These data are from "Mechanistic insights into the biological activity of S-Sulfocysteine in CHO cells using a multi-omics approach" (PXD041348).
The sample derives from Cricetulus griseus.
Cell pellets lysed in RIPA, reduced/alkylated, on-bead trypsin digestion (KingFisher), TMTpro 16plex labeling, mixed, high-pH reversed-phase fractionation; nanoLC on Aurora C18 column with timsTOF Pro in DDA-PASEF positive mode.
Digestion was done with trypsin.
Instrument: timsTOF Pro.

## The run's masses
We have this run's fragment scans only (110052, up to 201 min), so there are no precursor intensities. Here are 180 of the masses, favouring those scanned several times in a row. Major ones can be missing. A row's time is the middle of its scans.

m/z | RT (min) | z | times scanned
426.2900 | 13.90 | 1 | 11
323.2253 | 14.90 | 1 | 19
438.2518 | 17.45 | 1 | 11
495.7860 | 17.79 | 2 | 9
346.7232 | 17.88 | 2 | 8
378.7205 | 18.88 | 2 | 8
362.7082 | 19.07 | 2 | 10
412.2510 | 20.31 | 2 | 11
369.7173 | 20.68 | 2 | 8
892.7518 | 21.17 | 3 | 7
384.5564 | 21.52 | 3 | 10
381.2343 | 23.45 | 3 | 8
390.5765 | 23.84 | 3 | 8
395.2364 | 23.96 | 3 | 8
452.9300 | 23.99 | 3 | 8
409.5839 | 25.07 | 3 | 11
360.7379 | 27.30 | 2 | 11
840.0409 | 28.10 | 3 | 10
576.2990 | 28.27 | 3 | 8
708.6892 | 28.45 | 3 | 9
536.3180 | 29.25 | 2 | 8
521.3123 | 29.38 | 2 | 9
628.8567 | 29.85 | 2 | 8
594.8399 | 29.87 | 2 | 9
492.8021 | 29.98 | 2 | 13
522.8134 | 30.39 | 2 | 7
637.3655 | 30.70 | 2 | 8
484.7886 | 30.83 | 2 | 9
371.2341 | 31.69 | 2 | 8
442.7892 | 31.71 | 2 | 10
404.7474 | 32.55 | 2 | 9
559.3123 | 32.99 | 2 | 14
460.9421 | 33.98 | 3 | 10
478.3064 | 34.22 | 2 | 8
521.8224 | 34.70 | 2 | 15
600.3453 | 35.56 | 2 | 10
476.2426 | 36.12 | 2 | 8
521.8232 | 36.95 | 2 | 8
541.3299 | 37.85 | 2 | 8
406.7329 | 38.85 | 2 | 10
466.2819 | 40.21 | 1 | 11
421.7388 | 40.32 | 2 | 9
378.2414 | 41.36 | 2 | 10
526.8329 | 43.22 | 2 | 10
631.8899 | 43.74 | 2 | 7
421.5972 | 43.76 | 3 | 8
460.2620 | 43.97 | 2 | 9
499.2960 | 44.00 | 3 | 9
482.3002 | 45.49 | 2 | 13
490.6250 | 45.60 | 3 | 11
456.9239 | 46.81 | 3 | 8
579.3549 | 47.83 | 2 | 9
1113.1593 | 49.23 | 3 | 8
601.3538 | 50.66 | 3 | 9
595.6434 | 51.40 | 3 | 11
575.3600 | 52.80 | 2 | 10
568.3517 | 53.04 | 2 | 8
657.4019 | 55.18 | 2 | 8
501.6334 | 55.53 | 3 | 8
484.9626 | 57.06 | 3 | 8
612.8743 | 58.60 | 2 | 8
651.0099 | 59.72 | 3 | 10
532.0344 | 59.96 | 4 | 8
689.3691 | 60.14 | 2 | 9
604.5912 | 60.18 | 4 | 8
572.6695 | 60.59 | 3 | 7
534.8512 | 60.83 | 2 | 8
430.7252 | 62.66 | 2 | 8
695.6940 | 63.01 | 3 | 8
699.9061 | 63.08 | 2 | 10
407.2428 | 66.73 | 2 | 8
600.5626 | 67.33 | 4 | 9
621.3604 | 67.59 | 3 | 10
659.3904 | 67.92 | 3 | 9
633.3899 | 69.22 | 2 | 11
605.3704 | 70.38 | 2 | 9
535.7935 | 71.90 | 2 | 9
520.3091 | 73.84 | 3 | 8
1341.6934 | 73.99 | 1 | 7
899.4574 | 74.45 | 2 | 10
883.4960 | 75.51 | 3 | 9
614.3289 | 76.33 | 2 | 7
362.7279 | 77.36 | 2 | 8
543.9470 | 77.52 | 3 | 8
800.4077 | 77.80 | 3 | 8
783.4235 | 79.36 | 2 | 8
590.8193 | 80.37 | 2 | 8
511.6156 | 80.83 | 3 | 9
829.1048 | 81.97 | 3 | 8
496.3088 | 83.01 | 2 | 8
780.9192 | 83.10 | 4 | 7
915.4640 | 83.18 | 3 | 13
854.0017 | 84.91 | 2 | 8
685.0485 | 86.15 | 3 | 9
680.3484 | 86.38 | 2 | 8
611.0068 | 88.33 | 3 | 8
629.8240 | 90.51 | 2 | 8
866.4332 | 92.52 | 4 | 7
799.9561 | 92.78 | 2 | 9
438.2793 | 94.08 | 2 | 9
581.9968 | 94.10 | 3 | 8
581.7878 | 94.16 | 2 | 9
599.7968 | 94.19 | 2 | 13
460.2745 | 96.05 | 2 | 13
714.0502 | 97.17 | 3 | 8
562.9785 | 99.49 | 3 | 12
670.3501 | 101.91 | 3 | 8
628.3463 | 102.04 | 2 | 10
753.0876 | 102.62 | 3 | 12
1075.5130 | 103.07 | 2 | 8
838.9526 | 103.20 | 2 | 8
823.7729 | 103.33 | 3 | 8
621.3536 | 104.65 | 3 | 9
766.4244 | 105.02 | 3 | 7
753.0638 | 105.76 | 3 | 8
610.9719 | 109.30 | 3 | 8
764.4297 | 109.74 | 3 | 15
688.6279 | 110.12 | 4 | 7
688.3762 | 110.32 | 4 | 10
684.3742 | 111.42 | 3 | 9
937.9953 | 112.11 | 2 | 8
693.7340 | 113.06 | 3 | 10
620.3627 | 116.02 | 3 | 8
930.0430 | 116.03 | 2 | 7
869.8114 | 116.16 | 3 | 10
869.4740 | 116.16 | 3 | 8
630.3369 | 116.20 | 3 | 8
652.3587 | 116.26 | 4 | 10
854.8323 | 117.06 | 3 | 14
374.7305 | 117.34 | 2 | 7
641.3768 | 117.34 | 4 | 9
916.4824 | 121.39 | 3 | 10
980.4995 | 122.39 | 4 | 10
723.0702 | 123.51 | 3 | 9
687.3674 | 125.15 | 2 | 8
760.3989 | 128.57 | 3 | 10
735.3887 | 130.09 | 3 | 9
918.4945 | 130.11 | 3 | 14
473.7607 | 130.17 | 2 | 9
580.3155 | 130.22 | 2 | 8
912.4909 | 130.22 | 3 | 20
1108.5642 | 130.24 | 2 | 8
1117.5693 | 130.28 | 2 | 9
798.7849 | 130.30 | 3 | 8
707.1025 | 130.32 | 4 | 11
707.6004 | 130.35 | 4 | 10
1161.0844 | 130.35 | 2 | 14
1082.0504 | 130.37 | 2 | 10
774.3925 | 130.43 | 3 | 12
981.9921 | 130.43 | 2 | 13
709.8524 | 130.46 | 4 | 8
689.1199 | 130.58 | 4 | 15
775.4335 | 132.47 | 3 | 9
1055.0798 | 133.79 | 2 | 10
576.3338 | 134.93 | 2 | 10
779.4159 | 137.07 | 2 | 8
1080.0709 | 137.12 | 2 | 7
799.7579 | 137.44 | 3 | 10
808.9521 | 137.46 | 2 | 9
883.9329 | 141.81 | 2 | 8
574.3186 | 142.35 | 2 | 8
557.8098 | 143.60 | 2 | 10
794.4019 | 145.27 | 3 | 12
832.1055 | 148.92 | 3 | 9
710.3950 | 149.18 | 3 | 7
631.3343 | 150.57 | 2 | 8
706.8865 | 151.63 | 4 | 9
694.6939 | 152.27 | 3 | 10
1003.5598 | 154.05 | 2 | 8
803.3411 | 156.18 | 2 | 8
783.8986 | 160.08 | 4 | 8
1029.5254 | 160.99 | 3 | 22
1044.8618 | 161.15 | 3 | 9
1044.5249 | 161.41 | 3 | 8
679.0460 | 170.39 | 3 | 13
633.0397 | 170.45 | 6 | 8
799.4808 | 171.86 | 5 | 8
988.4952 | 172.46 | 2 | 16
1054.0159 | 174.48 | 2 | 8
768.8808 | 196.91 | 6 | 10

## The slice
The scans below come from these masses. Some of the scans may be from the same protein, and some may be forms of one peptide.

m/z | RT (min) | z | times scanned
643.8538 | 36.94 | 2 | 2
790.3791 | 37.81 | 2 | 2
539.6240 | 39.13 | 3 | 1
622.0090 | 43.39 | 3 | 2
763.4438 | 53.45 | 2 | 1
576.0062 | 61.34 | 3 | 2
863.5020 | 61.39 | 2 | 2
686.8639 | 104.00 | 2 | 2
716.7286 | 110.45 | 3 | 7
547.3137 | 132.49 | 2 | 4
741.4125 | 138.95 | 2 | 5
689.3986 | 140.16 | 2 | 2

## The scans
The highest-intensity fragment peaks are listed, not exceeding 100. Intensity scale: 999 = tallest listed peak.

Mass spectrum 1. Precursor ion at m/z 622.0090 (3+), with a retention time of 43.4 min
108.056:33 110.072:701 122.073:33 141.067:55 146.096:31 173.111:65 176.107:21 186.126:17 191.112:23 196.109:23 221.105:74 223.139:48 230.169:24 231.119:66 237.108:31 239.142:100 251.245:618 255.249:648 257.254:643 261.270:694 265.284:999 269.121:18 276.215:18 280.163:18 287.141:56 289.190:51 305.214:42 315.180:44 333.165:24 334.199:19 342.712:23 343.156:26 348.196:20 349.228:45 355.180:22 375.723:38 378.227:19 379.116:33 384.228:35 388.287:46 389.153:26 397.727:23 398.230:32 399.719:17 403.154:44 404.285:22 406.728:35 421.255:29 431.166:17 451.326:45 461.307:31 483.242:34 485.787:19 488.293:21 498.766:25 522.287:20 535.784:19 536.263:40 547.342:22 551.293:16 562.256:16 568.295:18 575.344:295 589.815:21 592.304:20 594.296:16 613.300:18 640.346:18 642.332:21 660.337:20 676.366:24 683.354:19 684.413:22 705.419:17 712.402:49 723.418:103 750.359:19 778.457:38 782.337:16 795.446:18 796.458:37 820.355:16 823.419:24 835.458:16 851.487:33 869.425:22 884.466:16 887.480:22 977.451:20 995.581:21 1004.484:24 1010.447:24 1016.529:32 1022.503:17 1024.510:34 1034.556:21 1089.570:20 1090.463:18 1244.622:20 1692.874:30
Annotated peaks:
- y1, 451.326
- y4, 723.418
- y6, 851.487
- b1, 404.285
- b2, 461.307
- b3, 575.344
- b4, 712.402
- b8^2+, 535.784
- y4-18, 705.419
- y8-17, 1034.556
- y9-17^2+, 568.295
- b4-17^2+, 348.196
- b5-18, 795.446
- b5-18^2+, 398.230
- b7-17^2+, 498.766
- a3, 547.342
- a4, 684.413
- immonium H, 110.072
- tag ion, 305.214
Proposed peptides:
  [+304.2071]-VGNHTAEGAGTNK[+304.2071] | 0.99

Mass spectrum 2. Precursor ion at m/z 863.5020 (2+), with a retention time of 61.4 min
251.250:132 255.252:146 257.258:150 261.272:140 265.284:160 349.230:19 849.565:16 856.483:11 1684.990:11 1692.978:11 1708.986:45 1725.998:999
Annotated peaks:
- p, 1725.998
Proposed peptides:
  [+304.2071]-QTVEDEK[+304.2071]LR | 0.60

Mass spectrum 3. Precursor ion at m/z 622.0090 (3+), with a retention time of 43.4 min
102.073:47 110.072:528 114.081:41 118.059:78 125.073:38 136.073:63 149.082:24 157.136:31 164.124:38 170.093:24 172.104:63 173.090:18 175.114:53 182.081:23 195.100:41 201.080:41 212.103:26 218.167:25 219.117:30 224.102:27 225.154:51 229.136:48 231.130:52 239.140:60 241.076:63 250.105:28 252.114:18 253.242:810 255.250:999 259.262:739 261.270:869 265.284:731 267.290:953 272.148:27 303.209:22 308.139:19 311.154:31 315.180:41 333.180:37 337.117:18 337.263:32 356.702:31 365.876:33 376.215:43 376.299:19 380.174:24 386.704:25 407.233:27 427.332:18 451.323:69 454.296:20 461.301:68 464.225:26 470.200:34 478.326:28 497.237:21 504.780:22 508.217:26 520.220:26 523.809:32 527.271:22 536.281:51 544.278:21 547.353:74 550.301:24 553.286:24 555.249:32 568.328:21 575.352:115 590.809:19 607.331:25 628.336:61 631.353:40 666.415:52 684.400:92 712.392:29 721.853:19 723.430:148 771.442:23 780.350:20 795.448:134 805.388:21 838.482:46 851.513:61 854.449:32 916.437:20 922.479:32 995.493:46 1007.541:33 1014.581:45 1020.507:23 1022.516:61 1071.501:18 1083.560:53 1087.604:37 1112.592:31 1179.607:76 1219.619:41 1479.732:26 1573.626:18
The same precursor as scan 1 and at about the same time. Shared peaks include scan 1's b2, b3, b4, y1 and y4.
Annotated peaks:
- y1, 451.323
- y3, 666.415
- y4, 723.430
- b2, 461.301
- b3, 575.352
- b4, 712.392
- b4^2+, 356.702
- b5^2+, 407.233
- b5-18, 795.448
- b8-17^2+, 527.271
- b10-18^2+, 590.809
- a3, 547.353
- immonium H, 110.072
Proposed peptides:
  [+304.2071]-VGNHTAEGAGTNK[+304.2071] | 0.90

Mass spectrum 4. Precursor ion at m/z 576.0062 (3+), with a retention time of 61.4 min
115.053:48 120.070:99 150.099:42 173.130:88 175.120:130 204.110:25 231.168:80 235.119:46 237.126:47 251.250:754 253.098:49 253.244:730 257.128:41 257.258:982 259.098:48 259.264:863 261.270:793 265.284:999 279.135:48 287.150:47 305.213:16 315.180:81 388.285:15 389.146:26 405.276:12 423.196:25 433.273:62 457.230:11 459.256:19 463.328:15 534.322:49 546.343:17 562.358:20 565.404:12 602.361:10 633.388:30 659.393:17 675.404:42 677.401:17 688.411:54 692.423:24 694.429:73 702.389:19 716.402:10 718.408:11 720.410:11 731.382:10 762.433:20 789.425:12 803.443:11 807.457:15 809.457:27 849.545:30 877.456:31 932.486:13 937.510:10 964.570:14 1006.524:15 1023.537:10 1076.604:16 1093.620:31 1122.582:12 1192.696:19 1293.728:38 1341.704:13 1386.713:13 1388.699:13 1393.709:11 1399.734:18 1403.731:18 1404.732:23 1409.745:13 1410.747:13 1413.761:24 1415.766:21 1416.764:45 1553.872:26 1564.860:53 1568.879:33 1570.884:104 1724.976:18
Annotated peaks:
- y1, 175.120
- y4, 849.545
- y5, 964.570
- y6, 1093.620
- y7, 1192.696
- y8, 1293.728
- b1, 433.273
- b2, 534.322
- b3, 633.388
- b4, 762.433
- b5, 877.456
- y6-17, 1076.604
- a1, 405.276
- tag ion, 305.213
Proposed peptides:
  [+304.2071]-QTVEDEK[+304.2071]LR | 0.90

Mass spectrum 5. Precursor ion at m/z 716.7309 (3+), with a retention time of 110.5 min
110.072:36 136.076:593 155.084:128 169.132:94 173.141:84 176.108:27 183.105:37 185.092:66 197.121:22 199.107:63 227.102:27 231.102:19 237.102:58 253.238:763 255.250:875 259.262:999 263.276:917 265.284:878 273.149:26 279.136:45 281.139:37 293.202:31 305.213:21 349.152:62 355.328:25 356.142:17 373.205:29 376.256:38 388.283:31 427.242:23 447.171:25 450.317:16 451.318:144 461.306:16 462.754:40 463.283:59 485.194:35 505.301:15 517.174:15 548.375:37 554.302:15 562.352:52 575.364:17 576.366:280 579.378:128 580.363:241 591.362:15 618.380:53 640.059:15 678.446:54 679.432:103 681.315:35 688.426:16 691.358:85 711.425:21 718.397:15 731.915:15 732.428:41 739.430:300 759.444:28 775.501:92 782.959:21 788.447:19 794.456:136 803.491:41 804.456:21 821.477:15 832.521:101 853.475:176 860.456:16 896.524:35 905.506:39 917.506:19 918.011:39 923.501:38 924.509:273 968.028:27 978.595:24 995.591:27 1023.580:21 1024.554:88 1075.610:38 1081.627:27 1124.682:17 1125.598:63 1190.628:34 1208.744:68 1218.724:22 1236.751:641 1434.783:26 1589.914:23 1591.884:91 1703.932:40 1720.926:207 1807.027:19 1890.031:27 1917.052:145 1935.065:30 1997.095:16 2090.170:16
Annotated peaks:
- y1, 451.318
- y2, 580.363
- y3, 679.432
- y4, 794.456
- y5, 923.501
- y6, 1024.554
- y7, 1125.598
- b1, 376.256
- b2, 463.283
- b3, 576.366
- b4, 739.430
- b5, 853.475
- b6, 924.509
- b7, 1023.580
- y2-18, 562.352
- y7-18^2+, 554.302
- a3, 548.375
- a7, 995.591
- internal-YNA, 349.152
- internal-TTED, 447.171
- immonium Y, 136.076
- tag ion, 305.213
Proposed peptides:
  [+304.2071]-ASLYNAVTTEDVEK[+304.2071] | 0.99

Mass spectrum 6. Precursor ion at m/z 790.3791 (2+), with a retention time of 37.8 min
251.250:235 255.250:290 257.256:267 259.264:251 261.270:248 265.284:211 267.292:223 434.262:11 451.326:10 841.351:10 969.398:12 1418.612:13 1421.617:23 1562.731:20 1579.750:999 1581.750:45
Annotated peaks:
- y1, 451.326
- b1, 434.262
- b4, 841.351
- b5, 969.398
- p, 1579.750
Proposed peptides:
  [+304.2071]-EC[+57.0215]C[+57.0215]SQC[+57.0215]K[+304.2071] | 0.90

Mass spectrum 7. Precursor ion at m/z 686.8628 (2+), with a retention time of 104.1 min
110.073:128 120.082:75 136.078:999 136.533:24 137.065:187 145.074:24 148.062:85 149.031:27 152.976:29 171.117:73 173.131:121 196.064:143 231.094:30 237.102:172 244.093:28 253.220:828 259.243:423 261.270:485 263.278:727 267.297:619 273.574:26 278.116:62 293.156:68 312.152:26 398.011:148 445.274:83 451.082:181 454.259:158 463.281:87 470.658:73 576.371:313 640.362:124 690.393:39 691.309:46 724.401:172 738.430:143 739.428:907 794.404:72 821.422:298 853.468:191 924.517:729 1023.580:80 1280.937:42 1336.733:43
Relative to scan 5, the neutral mass is about 775.46 Da lighter. Shared peaks include that scan's b2, b3, b4, b5, b6 and b7.
Annotated peaks:
- y1, 148.062
- b2, 463.281
- b3, 576.371
- b4, 739.428
- b5, 853.468
- b6, 924.517
- b7, 1023.580
- y2-18, 231.094
- b2-18, 445.274
- immonium Y, 136.078
Proposed peptides:
  [+304.2071]-ASLYNAVTTE | 0.99

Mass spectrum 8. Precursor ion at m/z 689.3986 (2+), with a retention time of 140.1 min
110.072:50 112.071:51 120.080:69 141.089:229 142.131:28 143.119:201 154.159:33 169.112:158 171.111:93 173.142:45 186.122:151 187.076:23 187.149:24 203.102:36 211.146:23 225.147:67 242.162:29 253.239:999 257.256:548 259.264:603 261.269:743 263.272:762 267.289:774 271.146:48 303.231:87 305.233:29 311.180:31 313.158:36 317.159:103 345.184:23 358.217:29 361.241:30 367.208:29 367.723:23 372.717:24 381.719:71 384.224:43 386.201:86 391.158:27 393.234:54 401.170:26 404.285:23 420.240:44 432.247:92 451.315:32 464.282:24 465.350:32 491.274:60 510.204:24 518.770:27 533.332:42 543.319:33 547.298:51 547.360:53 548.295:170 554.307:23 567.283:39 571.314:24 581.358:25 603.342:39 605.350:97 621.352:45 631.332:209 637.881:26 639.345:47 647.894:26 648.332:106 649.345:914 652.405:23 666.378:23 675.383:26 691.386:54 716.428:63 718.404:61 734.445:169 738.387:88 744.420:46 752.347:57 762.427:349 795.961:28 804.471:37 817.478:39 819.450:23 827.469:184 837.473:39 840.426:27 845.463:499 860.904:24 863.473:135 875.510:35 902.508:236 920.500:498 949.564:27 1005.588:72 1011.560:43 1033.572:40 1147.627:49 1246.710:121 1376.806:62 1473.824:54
Annotated peaks:
- b1, 420.240
- b2, 491.274
- b3, 548.295
- b4, 649.345
- b5, 762.427
- b6, 863.473
- b7, 920.500
- b8, 1033.572
- b9, 1147.627
- b10, 1246.710
- b4-18, 631.332
- b5-18, 744.420
- b6-18, 845.463
- b7-18, 902.508
- a4, 621.352
- a8, 1005.588
- internal-GLNV, 384.224
- internal-TGLN, 386.201
Proposed peptides:
  [+304.2071]-DAGTITGLNVL | 0.99

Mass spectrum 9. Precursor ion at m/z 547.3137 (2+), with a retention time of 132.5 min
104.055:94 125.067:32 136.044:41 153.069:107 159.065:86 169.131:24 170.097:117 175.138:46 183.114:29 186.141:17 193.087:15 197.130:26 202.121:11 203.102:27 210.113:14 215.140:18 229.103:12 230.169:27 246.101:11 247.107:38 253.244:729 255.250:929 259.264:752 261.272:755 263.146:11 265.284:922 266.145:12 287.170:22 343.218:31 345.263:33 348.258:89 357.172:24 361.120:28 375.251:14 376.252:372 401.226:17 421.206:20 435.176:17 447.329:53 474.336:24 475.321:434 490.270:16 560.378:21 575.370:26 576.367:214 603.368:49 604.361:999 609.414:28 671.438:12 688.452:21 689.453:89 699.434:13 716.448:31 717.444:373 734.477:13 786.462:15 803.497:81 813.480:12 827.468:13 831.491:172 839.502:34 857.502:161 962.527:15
Annotated peaks:
- y2, 263.146
- y4, 490.270
- b1, 376.252
- b2, 475.321
- b3, 604.361
- b4, 717.444
- b5, 831.491
- b6, 962.527
- b4-18, 699.434
- b5-18, 813.480
- a1, 348.258
- a2, 447.329
- a3, 576.367
- a4, 689.453
- a5, 803.497
- immonium M, 104.055
Proposed peptides:
  [+304.2071]-AVELNMI | 0.98

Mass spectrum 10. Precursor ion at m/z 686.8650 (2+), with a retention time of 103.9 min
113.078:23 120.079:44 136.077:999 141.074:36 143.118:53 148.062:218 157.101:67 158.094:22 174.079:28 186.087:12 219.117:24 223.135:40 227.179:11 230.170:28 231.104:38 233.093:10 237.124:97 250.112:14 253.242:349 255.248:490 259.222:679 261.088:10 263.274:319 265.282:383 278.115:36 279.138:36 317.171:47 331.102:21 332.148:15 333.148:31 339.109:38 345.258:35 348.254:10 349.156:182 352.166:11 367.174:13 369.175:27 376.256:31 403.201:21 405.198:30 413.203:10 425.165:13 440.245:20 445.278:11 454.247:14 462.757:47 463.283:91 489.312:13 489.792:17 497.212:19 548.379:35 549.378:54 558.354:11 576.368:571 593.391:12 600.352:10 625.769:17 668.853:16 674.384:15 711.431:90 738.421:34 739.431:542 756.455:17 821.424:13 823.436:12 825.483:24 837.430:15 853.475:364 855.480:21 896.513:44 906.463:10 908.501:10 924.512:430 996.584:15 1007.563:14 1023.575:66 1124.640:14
Same precursor as scan 7 and at about the same time. The peaks in common include that scan's b2, b3, b4, b5, b6, b7 and y1.
Annotated peaks:
- y1, 148.062
- b1, 376.256
- b2, 463.283
- b3, 576.368
- b4, 739.431
- b5, 853.475
- b6, 924.512
- b7, 1023.575
- b8, 1124.640
- y3-18, 332.148
- b2-18, 445.278
- b3-18, 558.354
- a1, 348.254
- a3, 548.379
- a5, 825.483
- a6, 896.513
- internal-NA-28, 158.094
- internal-NA, 186.087
- internal-YN, 278.115
- immonium Y, 136.077
Proposed peptides:
  [+304.2071]-ASLYNAVTTE | 0.99

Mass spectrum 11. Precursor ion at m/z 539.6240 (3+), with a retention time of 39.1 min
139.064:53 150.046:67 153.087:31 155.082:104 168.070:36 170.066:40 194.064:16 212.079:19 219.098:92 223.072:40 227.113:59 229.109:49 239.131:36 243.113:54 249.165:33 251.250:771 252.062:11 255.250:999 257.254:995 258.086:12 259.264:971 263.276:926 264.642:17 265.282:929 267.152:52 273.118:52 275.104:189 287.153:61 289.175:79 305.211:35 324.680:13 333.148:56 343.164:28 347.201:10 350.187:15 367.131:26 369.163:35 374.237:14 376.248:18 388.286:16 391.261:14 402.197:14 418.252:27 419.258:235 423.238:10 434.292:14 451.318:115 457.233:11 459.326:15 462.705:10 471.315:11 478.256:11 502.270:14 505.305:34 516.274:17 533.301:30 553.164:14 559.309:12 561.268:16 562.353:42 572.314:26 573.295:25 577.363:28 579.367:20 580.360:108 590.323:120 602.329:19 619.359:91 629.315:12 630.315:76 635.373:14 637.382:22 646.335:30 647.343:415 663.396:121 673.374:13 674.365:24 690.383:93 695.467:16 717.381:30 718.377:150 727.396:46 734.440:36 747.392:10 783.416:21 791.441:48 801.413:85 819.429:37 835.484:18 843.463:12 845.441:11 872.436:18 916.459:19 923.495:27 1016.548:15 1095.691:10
Annotated peaks:
- y1, 451.318
- y2, 580.360
- y3, 727.396
- b1, 419.258
- b2, 533.301
- b3, 590.323
- b4, 647.343
- b5, 718.377
- b6, 819.429
- y1-17, 434.292
- y2-18, 562.353
- y3-64, 663.396
- y4-64, 734.440
- y5-64, 835.484
- b2-17, 516.274
- b3-18, 572.314
- b3-17, 573.295
- b4-17, 630.315
- b6-18, 801.413
- a1, 391.261
- a2, 505.305
- a5, 690.383
Proposed peptides:
  [+304.2071]-NNGGATAM[+15.9949]EK[+304.2071] | 0.99

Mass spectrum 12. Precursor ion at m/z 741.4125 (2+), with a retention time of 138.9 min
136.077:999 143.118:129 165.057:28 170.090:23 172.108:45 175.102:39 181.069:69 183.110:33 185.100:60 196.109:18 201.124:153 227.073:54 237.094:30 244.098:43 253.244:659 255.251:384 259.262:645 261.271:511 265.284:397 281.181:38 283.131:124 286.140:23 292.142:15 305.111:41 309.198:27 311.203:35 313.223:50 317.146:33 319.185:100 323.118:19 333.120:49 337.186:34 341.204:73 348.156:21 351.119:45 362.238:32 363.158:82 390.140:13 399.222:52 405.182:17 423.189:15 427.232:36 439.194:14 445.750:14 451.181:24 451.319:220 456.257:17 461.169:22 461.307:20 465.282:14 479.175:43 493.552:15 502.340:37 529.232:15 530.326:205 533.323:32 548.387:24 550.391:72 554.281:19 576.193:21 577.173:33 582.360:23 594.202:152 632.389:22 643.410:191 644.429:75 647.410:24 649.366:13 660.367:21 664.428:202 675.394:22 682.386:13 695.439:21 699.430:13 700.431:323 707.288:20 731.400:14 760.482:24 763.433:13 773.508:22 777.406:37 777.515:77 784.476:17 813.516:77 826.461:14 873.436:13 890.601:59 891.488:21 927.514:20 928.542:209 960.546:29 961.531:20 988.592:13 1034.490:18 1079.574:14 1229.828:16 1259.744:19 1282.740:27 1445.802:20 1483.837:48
Annotated peaks:
- y2, 283.131
- y5, 554.281
- b1, 362.238
- b3, 530.326
- b4, 643.410
- b5, 700.431
- b6, 813.516
- b7, 928.542
- y4-18, 423.189
- b11-18, 1282.740
- internal-GID, 286.140
- internal-IGID, 399.222
- immonium Y, 136.077
Proposed peptides:
  [+304.2071]-GPAIGIDLGTTY | 0.99

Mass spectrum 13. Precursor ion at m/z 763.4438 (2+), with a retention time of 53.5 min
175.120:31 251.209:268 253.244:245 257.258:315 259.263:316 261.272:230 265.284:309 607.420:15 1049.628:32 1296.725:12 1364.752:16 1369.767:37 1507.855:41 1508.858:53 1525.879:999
Annotated peaks:
- y1, 175.120
- y2, 607.420
- y6, 1049.628
- p, 1525.879
Proposed peptides:
  [+304.2071]-GDEALEK[+304.2071]R | 0.90

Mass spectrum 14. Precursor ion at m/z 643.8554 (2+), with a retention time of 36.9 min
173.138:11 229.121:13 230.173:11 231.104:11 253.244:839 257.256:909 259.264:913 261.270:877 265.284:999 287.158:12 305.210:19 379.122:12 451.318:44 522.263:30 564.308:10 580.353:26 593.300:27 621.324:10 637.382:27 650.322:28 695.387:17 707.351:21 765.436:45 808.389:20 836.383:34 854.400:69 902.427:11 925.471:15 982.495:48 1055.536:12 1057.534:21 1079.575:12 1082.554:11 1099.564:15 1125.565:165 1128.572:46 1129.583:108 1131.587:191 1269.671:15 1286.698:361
Annotated peaks:
- y1, 451.318
- y2, 580.353
- y3, 637.382
- y5, 765.436
- y6, 925.471
- b2, 522.263
- b3, 593.300
- b4, 650.322
- b5, 707.351
- b6, 836.383
- a6, 808.389
- p, 1286.698
- tag ion, 305.210
Proposed peptides:
  [+304.2071]-GC[+57.0215]AGGEK[+304.2071] | 0.90

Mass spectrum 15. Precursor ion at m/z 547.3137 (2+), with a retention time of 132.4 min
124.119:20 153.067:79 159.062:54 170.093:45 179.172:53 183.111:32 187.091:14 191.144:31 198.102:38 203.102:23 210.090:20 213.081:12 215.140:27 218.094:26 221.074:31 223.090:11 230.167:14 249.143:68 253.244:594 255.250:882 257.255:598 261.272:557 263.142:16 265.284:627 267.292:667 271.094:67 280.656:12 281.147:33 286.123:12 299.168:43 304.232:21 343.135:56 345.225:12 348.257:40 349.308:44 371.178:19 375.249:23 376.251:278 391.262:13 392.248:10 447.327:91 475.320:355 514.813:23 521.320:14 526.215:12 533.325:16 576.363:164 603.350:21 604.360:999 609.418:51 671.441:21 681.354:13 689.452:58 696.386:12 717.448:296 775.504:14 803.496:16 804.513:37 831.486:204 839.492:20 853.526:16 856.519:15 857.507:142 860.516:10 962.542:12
The same precursor as scan 9 and at about the same time. Shared peaks include scan 9's b1, b2, b3, b4, b5, b6 and y2.
Annotated peaks:
- y2, 263.142
- b1, 376.251
- b2, 475.320
- b3, 604.360
- b4, 717.448
- b5, 831.486
- b6, 962.542
- a1, 348.257
- a2, 447.327
- a3, 576.363
- a4, 689.452
- a5, 803.496
Proposed peptides:
  [+304.2071]-AVELNMI | 0.95

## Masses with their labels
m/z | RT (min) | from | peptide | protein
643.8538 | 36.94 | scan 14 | [+304.2071]-GC[+57.0215]AGGEK[+304.2071] | Hspa2
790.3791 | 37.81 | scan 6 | [+304.2071]-EC[+57.0215]C[+57.0215]SQC[+57.0215]K[+304.2071] | Usp48
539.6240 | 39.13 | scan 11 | [+304.2071]-NNGGATAM[+15.9949]EK[+304.2071] | Psat1
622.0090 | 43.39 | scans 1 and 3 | [+304.2071]-VGNHTAEGAGTNK[+304.2071] | Stau1
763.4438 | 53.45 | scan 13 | [+304.2071]-GDEALEK[+304.2071]R | Psat1
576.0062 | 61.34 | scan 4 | [+304.2071]-QTVEDEK[+304.2071]LR | Hspa2
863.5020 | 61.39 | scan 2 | [+304.2071]-QTVEDEK[+304.2071]LR (uncertain) | Hspa2, if the peptide is right
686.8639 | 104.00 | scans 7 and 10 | [+304.2071]-ASLYNAVTTE | Psat1
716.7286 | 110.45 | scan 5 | [+304.2071]-ASLYNAVTTEDVEK[+304.2071] | Psat1
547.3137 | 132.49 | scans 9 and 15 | [+304.2071]-AVELNMI | Psat1
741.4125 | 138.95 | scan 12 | [+304.2071]-GPAIGIDLGTTY | Hspa2
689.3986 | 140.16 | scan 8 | [+304.2071]-DAGTITGLNVL | Hspa2

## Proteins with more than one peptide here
- Scans 4, 8, 12 and 14: 4 peptides of Heat shock-related 70 kDa protein 2 (Hspa2, G3H4Z8). These scans cover residues 5-16, 161-171, 190-196 and 554-562 of its 634 residues. Scan 2 may belong here too.
- Scans 5, 7, 9, 10, 11, 13 and 15: 5 peptides of Phosphoserine aminotransferase (Psat1, A0A8C2QFJ2). These scans cover residues 260-269, 312-319, 324-330 and 343-356 of its 370 residues.